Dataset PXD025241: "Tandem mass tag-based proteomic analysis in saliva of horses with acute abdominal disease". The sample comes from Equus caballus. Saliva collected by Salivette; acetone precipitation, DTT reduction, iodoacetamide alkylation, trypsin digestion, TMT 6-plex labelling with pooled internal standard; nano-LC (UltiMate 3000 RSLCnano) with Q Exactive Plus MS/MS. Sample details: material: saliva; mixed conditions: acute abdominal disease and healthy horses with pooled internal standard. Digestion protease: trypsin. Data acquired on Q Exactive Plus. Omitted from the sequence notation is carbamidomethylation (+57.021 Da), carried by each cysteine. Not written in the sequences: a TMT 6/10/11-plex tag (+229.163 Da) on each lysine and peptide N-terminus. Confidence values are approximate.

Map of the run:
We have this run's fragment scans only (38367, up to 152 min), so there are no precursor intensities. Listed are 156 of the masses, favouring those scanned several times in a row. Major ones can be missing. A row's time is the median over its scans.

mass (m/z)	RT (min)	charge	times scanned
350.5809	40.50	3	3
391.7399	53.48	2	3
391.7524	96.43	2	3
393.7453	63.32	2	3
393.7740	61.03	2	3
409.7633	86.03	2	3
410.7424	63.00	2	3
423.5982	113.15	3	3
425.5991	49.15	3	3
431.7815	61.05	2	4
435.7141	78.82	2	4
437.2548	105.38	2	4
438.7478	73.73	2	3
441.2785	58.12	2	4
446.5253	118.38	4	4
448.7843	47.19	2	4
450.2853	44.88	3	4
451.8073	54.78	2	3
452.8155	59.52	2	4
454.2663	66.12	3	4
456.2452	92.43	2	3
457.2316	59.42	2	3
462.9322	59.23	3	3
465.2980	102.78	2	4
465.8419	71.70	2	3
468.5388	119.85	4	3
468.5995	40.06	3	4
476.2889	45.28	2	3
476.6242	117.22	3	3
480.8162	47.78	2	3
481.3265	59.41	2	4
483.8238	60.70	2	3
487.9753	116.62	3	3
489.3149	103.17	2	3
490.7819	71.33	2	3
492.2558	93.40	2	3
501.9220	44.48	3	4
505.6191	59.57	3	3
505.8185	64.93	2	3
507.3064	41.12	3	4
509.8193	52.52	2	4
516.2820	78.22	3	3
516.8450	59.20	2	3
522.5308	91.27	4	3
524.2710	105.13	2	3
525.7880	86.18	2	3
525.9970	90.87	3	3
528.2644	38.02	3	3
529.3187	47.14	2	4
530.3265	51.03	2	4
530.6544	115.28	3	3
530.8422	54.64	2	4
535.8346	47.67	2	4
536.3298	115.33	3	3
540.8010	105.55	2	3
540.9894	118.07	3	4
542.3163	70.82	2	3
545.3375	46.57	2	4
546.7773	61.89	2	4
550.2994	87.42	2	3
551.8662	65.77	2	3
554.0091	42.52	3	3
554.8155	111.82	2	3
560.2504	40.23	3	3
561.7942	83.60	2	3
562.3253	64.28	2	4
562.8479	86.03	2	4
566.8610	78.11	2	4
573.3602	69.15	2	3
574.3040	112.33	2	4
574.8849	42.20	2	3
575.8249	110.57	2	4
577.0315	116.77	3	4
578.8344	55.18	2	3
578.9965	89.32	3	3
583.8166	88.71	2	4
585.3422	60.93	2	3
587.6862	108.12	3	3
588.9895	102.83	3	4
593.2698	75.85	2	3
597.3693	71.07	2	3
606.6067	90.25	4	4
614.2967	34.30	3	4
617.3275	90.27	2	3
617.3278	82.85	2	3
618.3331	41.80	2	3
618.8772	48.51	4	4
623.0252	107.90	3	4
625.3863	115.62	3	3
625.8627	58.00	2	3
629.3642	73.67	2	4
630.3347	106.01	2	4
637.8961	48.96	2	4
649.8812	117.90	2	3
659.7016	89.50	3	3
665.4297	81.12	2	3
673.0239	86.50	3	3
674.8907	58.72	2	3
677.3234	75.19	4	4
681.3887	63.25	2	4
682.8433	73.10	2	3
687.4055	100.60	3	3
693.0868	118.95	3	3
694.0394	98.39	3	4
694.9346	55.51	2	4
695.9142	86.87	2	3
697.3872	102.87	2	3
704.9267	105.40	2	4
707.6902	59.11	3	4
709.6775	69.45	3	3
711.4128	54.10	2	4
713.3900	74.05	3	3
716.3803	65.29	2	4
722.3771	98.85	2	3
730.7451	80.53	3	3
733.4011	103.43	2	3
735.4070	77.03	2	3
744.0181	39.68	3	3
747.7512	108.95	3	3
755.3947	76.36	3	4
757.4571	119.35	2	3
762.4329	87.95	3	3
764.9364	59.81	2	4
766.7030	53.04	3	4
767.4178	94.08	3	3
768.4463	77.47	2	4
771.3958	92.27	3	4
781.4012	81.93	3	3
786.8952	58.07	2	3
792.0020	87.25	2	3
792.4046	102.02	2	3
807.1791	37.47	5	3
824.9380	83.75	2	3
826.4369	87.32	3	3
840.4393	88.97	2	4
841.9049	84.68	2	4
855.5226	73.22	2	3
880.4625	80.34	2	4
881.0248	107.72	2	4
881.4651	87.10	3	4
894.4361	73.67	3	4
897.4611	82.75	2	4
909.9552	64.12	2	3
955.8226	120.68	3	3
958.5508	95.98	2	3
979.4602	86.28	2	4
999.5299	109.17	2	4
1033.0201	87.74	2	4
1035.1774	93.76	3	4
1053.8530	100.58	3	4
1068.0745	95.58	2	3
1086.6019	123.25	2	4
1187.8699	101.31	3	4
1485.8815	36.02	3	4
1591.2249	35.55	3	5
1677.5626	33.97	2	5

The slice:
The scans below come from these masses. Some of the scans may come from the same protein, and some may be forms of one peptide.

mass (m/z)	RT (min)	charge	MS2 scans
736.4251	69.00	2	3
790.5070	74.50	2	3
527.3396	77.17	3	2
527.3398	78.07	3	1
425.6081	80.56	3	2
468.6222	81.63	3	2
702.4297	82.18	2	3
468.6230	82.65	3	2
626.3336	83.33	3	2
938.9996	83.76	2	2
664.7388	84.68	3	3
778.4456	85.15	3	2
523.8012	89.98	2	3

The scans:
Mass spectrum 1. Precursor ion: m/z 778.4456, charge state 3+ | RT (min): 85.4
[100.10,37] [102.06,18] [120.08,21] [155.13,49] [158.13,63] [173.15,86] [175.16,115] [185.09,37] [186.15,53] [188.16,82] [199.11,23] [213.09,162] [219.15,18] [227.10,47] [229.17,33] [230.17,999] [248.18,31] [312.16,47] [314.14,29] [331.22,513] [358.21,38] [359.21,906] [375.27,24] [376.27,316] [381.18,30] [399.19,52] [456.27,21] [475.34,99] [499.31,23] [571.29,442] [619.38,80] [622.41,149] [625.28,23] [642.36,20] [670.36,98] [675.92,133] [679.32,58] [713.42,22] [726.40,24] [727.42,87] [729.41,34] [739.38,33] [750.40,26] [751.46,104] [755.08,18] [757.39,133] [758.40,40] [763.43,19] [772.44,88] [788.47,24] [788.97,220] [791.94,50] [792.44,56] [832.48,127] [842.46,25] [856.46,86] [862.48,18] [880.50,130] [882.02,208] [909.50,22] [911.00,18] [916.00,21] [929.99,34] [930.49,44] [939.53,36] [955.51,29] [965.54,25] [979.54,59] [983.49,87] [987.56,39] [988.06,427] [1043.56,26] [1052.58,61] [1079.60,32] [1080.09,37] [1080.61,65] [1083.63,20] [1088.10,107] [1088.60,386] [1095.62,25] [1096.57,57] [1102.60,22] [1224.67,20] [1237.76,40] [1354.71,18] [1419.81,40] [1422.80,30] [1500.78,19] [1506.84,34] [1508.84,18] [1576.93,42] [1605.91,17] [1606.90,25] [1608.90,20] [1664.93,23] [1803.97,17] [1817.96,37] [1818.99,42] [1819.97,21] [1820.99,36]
Best candidate: EPDVSPEIKEEFVK
Confidence in the match: more likely than not, 80%
Could also be: EPDVSPELKEEFVK - less likely, 20%
Source protein: Major allergen Equ c 1 (Q95182)
Ion assignments for the leading candidate: [(102.06, "Imm-E"), (120.08, "Imm-F"), (185.09, "internal SP"), (199.11, "internal PE-CO"), (213.09, "internal PD"), (227.10, "internal PE"), (230.17, "whole tag"), (312.16, "internal PDV"), (314.14, "internal SPE"), (331.22, "a1"), (359.21, "b1"), (376.27, "y1"), (399.19, "internal PDVS"), (456.27, "b2"), (475.34, "y2"), (571.29, "b3"), (619.38, "y6^2"), (622.41, "y3"), (625.28, "internal PDVSPE"), (642.36, "a4"), (670.36, "b4"), (675.92, "y7^2"), (727.42, "b9^2"), (739.38, "b5-H2O"), (751.46, "y4"), (757.39, "b5"), (772.44, "precursor-H2O^3"), (788.97, "y9^2"), (791.94, "b10^2"), (792.44, "b10^2 13C"), (832.48, "y10^2"), (856.46, "b11^2"), (862.48, "y5-H2O"), (880.50, "y5"), (882.02, "y11^2"), (929.99, "b12^2"), (930.49, "b12^2 13C"), (939.53, "y12^2"), (979.54, "b13^2"), (983.49, "b7"), (988.06, "y13^2"), (1096.57, "b8"), (1237.76, "y6"), (1576.93, "y9")]

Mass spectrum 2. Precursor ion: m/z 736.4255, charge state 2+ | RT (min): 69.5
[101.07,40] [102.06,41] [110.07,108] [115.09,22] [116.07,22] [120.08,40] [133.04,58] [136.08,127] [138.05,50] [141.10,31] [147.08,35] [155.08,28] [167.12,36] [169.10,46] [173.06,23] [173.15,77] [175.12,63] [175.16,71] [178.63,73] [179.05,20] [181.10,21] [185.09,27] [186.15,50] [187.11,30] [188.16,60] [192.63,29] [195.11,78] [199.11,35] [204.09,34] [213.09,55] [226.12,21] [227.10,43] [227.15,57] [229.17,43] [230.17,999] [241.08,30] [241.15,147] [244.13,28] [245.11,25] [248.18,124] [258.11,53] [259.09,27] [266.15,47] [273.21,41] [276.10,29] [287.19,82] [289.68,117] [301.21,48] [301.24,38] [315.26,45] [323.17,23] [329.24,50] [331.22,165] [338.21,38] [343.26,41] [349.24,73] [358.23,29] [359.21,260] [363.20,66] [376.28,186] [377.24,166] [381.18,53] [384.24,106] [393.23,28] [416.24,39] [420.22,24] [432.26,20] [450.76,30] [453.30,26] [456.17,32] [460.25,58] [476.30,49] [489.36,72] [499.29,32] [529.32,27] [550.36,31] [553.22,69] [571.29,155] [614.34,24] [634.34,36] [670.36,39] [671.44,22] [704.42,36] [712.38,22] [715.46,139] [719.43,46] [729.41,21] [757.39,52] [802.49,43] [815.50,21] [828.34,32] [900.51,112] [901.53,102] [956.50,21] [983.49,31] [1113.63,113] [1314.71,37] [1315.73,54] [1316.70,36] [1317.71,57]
Best candidate: EPDVSPELK
Confidence in the match: about even, 50%
Could also be: EPDVSPEIK - about even, 50%
Source protein: Major allergen Equ c 1 (Q95182)
Ion assignments for the leading candidate: [(102.06, "Imm-E"), (230.17, "whole tag"), (331.22, "a1"), (358.23, "y4^2"), (359.21, "b1"), (376.28, "y1"), (393.23, "y5-NH3^2"), (489.36, "y2"), (571.29, "b3"), (670.36, "b4"), (715.46, "y4"), (757.39, "b5"), (802.49, "y5"), (983.49, "b7"), (1113.63, "y8")]

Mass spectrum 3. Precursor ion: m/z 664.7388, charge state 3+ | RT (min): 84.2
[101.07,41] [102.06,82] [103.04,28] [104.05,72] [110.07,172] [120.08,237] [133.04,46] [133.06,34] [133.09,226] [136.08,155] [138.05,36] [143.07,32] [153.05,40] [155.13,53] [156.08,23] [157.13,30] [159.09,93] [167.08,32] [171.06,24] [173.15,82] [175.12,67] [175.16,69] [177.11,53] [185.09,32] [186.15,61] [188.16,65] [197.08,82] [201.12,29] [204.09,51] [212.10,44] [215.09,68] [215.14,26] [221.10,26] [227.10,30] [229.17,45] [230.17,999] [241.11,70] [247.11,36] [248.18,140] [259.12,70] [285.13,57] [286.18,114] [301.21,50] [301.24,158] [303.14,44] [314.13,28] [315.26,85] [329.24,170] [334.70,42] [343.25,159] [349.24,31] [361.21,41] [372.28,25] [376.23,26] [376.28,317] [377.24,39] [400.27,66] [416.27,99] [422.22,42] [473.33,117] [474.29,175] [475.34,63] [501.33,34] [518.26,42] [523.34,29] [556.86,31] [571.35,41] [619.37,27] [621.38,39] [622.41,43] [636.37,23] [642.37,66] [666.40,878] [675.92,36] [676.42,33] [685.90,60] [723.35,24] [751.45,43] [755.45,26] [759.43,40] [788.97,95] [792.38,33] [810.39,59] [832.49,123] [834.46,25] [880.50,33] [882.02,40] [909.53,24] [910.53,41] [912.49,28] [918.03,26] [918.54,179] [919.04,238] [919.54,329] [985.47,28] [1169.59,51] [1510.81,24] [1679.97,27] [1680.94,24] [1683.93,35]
Best candidate: VSPEIKEEFVK
Confidence in the match: about even, 50%
Could also be: VSPELKEEFVK - about even, 50%
Source protein: Major allergen Equ c 1 (Q95182)
Ion assignments for the leading candidate: [(102.06, "Imm-E"), (120.08, "Imm-F"), (230.17, "whole tag"), (301.24, "a1"), (314.13, "internal SPE"), (329.24, "b1"), (376.23, "y4^2"), (376.28, "y1"), (416.27, "b2"), (475.34, "y2"), (556.86, "b6^2"), (619.37, "y6^2"), (621.38, "b7^2"), (622.41, "y3"), (642.37, "b4"), (675.92, "y7^2"), (685.90, "b8^2"), (751.45, "y4"), (755.45, "b5"), (759.43, "b9^2"), (788.97, "y9^2"), (832.49, "y10^2"), (880.50, "y5")]

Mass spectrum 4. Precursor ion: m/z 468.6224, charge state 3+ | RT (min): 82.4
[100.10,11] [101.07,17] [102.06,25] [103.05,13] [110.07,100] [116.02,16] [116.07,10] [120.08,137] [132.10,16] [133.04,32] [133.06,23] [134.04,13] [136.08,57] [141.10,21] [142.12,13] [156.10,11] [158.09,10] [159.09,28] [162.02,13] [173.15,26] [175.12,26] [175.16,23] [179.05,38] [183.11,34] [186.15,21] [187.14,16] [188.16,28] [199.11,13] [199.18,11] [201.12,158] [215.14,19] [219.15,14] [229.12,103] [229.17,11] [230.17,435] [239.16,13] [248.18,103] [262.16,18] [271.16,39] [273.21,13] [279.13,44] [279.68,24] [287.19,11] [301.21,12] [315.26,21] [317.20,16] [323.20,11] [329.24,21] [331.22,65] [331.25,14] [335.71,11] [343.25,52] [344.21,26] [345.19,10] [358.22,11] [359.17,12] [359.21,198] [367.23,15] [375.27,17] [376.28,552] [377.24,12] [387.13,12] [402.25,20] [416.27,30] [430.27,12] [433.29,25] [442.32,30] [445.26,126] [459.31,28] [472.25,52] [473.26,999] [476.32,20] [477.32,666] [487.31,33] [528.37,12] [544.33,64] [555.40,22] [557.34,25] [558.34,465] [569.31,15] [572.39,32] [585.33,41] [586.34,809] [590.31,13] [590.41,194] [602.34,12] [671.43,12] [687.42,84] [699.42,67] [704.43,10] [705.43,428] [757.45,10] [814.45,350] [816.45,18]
Best candidate: ENIIDLTK
Confidence in the match: almost certain, 99%
Source protein: Major allergen Equ c 1 (Q95182)
Ion assignments: [(102.06, "Imm-E"), (187.14, "internal LT-CO"), (201.12, "internal ID-CO"), (215.14, "internal LT"), (229.12, "internal ID"), (230.17, "whole tag"), (239.16, "y2^2"), (287.19, "y3-NH3^2"), (331.22, "a1"), (344.21, "y4-H2O^2"), (359.21, "b1"), (376.28, "y1"), (445.26, "a2"), (459.31, "y2-H2O"), (473.26, "b2"), (477.32, "y2"), (558.34, "a3"), (569.31, "b3-NH3"), (572.39, "y3-H2O"), (586.34, "b3"), (590.41, "y3"), (671.43, "a4"), (687.42, "y4-H2O"), (699.42, "b4"), (705.43, "y4"), (814.45, "b5")]

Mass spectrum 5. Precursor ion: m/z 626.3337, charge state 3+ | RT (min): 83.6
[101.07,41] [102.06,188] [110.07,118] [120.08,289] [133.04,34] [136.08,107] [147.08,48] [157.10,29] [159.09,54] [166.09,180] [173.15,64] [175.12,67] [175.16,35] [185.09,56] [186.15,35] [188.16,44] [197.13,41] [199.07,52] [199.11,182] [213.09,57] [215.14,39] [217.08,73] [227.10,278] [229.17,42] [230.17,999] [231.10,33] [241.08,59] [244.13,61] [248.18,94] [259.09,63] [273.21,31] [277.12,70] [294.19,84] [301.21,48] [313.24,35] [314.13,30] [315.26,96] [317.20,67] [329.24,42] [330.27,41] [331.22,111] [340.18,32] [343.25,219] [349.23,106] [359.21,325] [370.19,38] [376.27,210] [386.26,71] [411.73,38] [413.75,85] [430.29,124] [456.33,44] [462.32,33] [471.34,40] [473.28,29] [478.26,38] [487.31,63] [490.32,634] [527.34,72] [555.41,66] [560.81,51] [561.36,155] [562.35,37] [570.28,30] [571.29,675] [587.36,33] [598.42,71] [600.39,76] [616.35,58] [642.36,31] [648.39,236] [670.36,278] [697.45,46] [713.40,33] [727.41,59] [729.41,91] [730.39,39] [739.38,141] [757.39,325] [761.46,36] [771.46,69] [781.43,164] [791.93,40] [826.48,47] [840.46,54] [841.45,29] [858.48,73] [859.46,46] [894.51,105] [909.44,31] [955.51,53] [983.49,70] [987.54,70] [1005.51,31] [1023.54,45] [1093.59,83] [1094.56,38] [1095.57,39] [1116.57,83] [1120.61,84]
Best candidate: EPDVSPEIKEEF
Confidence in the match: about even, 45%
Could also be: EPDVSPELKEEF - about even, 45%
Source protein: Major allergen Equ c 1 (Q95182)
Ion assignments for the leading candidate: [(102.06, "Imm-E"), (120.08, "Imm-F"), (166.09, "y1"), (230.17, "whole tag"), (277.12, "y2-H2O"), (314.13, "internal SPE"), (331.22, "a1"), (340.18, "internal PEI"), (359.21, "b1"), (560.81, "y7^2"), (571.29, "b3"), (600.39, "internal EIK"), (616.35, "internal KEE"), (670.36, "b4"), (697.45, "internal PEIK"), (739.38, "b5-H2O"), (757.39, "b5"), (781.43, "y4"), (826.48, "internal PEIKE"), (894.51, "y5"), (983.49, "b7"), (1120.61, "y7")]

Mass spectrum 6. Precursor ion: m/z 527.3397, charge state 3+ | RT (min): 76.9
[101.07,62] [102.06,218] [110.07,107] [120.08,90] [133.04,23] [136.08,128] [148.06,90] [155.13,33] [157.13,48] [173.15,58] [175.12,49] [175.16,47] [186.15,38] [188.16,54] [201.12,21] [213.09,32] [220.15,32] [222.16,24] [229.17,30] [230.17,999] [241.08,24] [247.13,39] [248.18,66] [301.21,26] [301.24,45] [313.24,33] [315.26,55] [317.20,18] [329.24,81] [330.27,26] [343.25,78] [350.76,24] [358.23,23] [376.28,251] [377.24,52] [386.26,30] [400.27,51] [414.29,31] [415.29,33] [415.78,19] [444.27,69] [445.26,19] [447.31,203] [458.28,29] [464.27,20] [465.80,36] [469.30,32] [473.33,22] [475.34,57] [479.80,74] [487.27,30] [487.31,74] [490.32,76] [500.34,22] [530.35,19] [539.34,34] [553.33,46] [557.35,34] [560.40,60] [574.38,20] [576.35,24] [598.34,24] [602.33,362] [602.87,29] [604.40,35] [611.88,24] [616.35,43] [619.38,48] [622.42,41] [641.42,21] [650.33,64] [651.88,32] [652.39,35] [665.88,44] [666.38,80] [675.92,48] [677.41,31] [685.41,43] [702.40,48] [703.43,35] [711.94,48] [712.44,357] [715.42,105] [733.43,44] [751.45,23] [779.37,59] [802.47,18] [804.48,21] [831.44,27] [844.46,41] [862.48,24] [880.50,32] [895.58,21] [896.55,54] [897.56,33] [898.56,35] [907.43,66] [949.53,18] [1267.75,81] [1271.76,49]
Best candidate: IKEEFVK
Confidence in the match: about even, 45%
Could also be: LKEEFVK - about even, 45%
Source protein: Major allergen Equ c 1 (Q95182)
Ion assignments for the leading candidate: [(102.06, "Imm-E"), (120.08, "Imm-F"), (230.17, "whole tag"), (315.26, "a1"), (343.25, "b1"), (350.76, "b2^2"), (376.28, "y1"), (475.34, "y2"), (479.80, "b4^2"), (553.33, "b5^2"), (602.87, "b6^2"), (604.40, "y3-H2O"), (619.38, "y6^2"), (622.42, "y3"), (751.45, "y4"), (862.48, "y5-H2O"), (880.50, "y5")]

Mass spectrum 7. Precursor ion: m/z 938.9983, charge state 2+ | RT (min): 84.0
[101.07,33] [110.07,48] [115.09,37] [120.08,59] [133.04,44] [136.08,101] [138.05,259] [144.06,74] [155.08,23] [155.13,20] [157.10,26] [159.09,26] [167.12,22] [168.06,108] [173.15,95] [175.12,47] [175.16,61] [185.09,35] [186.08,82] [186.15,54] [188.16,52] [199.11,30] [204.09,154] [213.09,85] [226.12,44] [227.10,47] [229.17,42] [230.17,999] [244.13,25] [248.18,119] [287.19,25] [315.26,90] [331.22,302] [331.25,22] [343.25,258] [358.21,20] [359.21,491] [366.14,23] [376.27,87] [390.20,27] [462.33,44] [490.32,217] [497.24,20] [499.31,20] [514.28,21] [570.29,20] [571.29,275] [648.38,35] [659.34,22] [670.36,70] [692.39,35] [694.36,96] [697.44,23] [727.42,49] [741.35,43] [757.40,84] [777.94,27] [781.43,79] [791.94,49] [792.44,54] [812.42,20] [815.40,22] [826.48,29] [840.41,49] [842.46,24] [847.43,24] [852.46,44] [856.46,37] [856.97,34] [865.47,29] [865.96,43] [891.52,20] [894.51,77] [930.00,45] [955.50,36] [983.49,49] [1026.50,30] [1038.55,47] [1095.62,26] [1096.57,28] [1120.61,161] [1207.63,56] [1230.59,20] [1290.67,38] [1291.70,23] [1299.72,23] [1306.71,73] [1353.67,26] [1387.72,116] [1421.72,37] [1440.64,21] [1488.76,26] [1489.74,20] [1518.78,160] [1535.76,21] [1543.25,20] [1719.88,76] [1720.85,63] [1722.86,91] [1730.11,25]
Best candidate: EPDVSPEIKEEF
Confidence in the match: about even, 50%
Could also be: EPDVSPELKEEF - about even, 50%
Source protein: Major allergen Equ c 1 (Q95182)
Ion assignments for the leading candidate: [(120.08, "Imm-F"), (230.17, "whole tag"), (331.22, "a1"), (359.21, "b1"), (571.29, "b3"), (670.36, "b4"), (697.44, "internal PEIK"), (727.42, "b9^2"), (781.43, "y4"), (791.94, "b10^2"), (792.44, "b10^2 13C"), (826.48, "internal PEIKE"), (856.46, "b11^2"), (894.51, "y5"), (930.00, "precursor-H2O^2"), (983.49, "b7"), (1096.57, "b8"), (1120.61, "y7"), (1207.63, "y8"), (1306.71, "y9"), (1421.72, "y10"), (1518.78, "y11")]

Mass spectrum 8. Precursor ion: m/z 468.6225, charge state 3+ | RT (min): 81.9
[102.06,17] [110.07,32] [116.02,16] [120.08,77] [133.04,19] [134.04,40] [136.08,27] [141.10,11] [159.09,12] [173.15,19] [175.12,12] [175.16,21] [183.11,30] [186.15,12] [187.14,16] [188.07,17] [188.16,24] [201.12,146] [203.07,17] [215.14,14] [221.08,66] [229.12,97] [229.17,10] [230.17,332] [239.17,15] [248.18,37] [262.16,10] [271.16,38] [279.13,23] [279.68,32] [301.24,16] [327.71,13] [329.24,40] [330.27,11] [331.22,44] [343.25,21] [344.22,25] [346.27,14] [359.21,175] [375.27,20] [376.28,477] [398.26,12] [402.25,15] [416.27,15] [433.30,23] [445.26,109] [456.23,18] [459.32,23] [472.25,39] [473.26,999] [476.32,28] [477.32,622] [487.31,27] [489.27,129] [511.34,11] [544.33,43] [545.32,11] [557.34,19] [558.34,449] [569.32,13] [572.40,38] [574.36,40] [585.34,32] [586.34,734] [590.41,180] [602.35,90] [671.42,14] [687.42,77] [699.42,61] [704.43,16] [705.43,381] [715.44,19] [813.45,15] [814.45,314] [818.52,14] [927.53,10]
The same precursor as scan 4. The peaks in common include scan 4's b3, b4, b5, y1, y2, y2^2, y3 and y4.
Best candidate: ENIIDLTK
Confidence in the match: almost certain, 99%
Source protein: Major allergen Equ c 1 (Q95182)
Ion assignments: [(102.06, "Imm-E"), (187.14, "internal LT-CO"), (201.12, "internal ID-CO"), (215.14, "internal LT"), (229.12, "internal ID"), (230.17, "whole tag"), (239.17, "y2^2"), (331.22, "a1"), (344.22, "y4-H2O^2"), (359.21, "b1"), (376.28, "y1"), (445.26, "a2"), (456.23, "b2-NH3"), (459.32, "y2-H2O"), (473.26, "b2"), (477.32, "y2"), (558.34, "a3"), (569.32, "b3-NH3"), (572.40, "y3-H2O"), (586.34, "b3"), (590.41, "y3"), (671.42, "a4"), (687.42, "y4-H2O"), (699.42, "b4"), (705.43, "y4"), (814.45, "b5"), (818.52, "y5"), (927.53, "b6")]

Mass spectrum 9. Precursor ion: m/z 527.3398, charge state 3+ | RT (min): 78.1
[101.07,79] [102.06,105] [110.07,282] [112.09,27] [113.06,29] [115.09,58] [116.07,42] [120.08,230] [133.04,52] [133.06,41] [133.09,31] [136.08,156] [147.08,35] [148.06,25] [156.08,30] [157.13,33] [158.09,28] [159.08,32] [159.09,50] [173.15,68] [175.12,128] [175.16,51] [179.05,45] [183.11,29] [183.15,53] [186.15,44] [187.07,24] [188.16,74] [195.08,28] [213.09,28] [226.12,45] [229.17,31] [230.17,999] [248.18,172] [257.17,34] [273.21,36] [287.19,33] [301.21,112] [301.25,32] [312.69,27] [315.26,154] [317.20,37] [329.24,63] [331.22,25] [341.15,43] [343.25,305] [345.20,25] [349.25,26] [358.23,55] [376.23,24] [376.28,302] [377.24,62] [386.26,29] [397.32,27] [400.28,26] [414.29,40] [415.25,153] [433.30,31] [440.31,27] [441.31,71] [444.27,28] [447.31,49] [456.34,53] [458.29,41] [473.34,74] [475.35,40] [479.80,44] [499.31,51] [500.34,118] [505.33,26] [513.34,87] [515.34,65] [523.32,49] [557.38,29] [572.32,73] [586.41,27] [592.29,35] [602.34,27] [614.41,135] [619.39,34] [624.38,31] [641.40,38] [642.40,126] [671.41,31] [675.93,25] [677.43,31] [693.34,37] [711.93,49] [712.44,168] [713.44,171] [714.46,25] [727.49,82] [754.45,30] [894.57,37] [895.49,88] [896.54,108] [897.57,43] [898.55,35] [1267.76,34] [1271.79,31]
Best candidate: IKEEFVK
Confidence in the match: less likely, 30%
Could also be: LKEEFVK - less likely, 30%
Source protein: Major allergen Equ c 1 (Q95182), if the peptide is right
Ion assignments for the leading candidate: [(102.06, "Imm-E"), (120.08, "Imm-F"), (230.17, "whole tag"), (315.26, "a1"), (343.25, "b1"), (376.23, "y4^2"), (376.28, "y1"), (475.35, "y2"), (479.80, "b4^2"), (619.39, "y6^2")]

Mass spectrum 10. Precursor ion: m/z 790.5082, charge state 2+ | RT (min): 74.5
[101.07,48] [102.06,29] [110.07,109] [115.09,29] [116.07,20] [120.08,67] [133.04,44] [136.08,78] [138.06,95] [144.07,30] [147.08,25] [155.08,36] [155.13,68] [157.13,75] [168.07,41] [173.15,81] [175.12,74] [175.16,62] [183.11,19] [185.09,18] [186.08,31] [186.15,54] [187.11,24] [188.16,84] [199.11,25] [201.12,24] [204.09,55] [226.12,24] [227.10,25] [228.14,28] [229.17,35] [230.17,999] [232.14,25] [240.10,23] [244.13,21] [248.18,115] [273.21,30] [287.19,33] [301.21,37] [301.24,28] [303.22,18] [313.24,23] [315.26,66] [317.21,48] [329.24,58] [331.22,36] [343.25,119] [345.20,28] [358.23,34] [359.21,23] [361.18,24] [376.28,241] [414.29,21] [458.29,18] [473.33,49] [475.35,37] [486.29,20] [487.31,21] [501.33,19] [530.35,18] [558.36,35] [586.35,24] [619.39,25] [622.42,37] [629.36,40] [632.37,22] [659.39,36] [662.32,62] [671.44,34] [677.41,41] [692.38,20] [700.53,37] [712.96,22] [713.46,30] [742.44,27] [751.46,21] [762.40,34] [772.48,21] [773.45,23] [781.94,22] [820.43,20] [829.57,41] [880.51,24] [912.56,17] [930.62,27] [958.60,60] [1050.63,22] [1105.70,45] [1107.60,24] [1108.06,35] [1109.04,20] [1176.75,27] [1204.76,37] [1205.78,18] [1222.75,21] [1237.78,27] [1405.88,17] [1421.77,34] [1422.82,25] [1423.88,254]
Best candidate: IKEEFVK
Confidence in the match: about even, 45%
Could also be: LKEEFVK - about even, 45%
Source protein: Major allergen Equ c 1 (Q95182)
Ion assignments for the leading candidate: [(102.06, "Imm-E"), (120.08, "Imm-F"), (315.26, "a1"), (475.35, "y2"), (619.39, "y6^2"), (622.42, "y3"), (700.53, "b2"), (751.46, "y4"), (829.57, "b3"), (880.51, "y5"), (1105.70, "b5"), (1204.76, "b6"), (1237.78, "y6")]

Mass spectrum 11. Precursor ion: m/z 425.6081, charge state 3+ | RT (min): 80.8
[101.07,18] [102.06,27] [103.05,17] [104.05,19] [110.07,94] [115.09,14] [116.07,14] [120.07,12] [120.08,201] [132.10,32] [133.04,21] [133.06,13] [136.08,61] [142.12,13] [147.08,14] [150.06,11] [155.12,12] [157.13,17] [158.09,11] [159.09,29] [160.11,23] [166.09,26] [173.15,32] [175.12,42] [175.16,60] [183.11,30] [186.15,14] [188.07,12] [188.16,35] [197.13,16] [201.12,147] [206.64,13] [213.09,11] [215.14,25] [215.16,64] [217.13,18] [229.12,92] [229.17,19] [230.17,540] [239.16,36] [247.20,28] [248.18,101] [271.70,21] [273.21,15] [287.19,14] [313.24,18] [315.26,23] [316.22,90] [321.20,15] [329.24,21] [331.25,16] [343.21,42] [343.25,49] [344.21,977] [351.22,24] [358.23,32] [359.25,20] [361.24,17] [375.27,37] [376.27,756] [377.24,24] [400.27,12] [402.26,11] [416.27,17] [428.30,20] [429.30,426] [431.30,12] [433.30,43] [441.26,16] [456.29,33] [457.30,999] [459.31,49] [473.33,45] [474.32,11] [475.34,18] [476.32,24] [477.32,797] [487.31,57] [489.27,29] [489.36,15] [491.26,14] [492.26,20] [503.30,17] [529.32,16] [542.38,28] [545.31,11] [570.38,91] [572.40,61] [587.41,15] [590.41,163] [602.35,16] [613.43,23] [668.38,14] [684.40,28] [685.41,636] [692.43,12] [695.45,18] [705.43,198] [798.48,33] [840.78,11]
Relative to scan 4, the neutral mass is about 129.04 Da lighter. The peaks in common include that scan's y1, y2, y2^2, y3 and y4. Moved by the same mass: that scan's b2 to 344.21 (b1 here), b3 to 457.30 (b2 here), b4 to 570.38 (b3 here), b5 to 685.41 (b4 here).
Best candidate: NIIDLTK
Confidence in the match: almost certain, 99%
Source protein: Major allergen Equ c 1 (Q95182)
Ion assignments: [(197.13, "internal LT-H2O"), (201.12, "internal ID-CO"), (215.14, "internal LT"), (229.12, "internal ID"), (230.17, "whole tag"), (239.16, "y2^2"), (287.19, "y3-NH3^2"), (316.22, "a1"), (344.21, "b1"), (359.25, "y1-NH3"), (376.27, "y1"), (429.30, "a2"), (457.30, "b2"), (459.31, "y2-H2O"), (477.32, "y2"), (542.38, "a3"), (570.38, "b3"), (572.40, "y3-H2O"), (590.41, "y3"), (668.38, "b4-NH3"), (685.41, "b4"), (705.43, "y4"), (798.48, "b5")]

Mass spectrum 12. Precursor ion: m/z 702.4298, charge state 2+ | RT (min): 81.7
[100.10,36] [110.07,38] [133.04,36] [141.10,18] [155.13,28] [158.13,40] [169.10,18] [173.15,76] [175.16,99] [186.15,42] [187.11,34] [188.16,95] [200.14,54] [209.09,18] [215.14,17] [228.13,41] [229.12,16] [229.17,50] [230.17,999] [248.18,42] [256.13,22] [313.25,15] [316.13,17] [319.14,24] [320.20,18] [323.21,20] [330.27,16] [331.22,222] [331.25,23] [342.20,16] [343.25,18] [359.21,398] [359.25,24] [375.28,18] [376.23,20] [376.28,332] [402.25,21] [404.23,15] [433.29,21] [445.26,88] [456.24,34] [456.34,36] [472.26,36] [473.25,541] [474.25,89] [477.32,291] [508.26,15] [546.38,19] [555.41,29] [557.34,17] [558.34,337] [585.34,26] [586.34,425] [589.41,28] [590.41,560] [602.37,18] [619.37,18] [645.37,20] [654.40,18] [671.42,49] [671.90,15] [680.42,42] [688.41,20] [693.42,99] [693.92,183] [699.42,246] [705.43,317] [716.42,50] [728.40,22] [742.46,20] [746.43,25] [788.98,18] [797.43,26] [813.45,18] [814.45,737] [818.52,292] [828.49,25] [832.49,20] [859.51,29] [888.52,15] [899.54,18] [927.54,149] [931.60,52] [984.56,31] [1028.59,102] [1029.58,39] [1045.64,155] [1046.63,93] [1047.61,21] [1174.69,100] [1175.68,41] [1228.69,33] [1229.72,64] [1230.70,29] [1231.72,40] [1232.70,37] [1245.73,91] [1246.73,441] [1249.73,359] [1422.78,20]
Same neutral mass as scan 4, in a different charge state. The peaks in common include that scan's b2, b3, b4, b5, y1, y2, y3 and y4.
Best candidate: ENIIDLTK
Confidence in the match: almost certain, 99%
Source protein: Major allergen Equ c 1 (Q95182)
Ion assignments: [(200.14, "internal NI-CO"), (215.14, "internal LT"), (228.13, "internal NI"), (229.12, "internal ID"), (230.17, "whole tag"), (331.22, "a1"), (342.20, "internal IID"), (359.21, "b1"), (376.28, "y1"), (445.26, "a2"), (473.25, "b2"), (477.32, "y2"), (558.34, "a3"), (586.34, "b3"), (590.41, "y3"), (671.42, "a4"), (693.42, "precursor-H2O^2"), (693.92, "precursor-NH3^2"), (699.42, "b4"), (705.43, "y4"), (797.43, "b5-NH3"), (814.45, "b5"), (818.52, "y5"), (899.54, "a6"), (927.54, "b6"), (931.60, "y6"), (1045.64, "y7")]

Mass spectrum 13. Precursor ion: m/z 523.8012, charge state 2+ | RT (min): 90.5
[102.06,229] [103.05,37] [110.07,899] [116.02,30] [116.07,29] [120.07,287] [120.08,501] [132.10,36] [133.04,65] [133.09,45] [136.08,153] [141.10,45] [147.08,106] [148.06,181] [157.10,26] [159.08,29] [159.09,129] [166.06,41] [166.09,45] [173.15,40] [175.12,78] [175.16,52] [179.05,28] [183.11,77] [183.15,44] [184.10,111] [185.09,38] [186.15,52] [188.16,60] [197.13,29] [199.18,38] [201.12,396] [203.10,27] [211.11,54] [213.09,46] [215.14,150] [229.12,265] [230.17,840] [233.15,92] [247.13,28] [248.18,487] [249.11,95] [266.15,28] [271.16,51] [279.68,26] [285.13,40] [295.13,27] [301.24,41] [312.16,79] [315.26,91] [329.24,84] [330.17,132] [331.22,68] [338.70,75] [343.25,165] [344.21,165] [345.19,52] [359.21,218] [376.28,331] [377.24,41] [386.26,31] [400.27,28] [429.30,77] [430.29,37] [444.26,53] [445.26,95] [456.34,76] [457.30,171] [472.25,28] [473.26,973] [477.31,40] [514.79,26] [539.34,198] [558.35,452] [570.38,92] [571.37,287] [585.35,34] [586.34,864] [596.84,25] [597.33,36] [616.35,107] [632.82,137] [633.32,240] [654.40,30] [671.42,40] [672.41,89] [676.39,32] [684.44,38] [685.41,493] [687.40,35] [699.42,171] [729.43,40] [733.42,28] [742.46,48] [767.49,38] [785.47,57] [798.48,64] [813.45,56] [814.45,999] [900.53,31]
Against scan 12, the neutral mass is about 357.26 Da lighter. Shared peaks include that scan's b1, b2, b3, b4 and b5. Shifted by that mass: that scan's y2 to 120.07 (y1 here), y3 to 233.15 (y2 here).
Best candidate: ENIIDLT
Confidence in the match: almost certain, 98%
Source protein: Major allergen Equ c 1 (Q95182)
Ion assignments: [(102.06, "y1-H2O"), (120.07, "y1"), (215.14, "y2-H2O"), (230.17, "whole tag"), (233.15, "y2"), (330.17, "y3-H2O"), (331.22, "a1"), (359.21, "b1"), (445.26, "a2"), (473.26, "b2"), (514.79, "precursor-H2O^2"), (558.35, "a3"), (586.34, "b3"), (671.42, "a4"), (699.42, "b4"), (814.45, "b5")]

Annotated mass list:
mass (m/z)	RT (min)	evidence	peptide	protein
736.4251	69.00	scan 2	EPDVSPELK (I or L uncertain)	Major allergen Equ c 1 (Q95182)
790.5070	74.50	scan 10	IKEEFVK (I or L uncertain)	Major allergen Equ c 1 (Q95182)
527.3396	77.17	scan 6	IKEEFVK (I or L uncertain)	Major allergen Equ c 1 (Q95182)
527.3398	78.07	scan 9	IKEEFVK (only a guess)	Major allergen Equ c 1 (Q95182), if the peptide is right
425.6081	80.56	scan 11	NIIDLTK	Major allergen Equ c 1 (Q95182)
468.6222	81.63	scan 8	ENIIDLTK	Major allergen Equ c 1 (Q95182)
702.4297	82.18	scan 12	ENIIDLTK	Major allergen Equ c 1 (Q95182)
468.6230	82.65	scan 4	ENIIDLTK	Major allergen Equ c 1 (Q95182)
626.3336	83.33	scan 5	EPDVSPEIKEEF (I or L uncertain)	Major allergen Equ c 1 (Q95182)
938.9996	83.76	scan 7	EPDVSPEIKEEF (I or L uncertain)	Major allergen Equ c 1 (Q95182)
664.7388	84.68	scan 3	VSPEIKEEFVK (I or L uncertain)	Major allergen Equ c 1 (Q95182)
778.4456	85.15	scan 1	EPDVSPEIKEEFVK (I or L uncertain)	Major allergen Equ c 1 (Q95182)
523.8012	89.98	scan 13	ENIIDLT	Major allergen Equ c 1 (Q95182)

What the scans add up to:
- Scans 1, 2, 3, 4, 5, 6, 7, 8, 10, 11, 12 and 13: 8 peptides of Major allergen Equ c 1 (Q95182). These scans cover residues 142-155 and 165-172 of its 187 residues. Scan 9 may belong here too.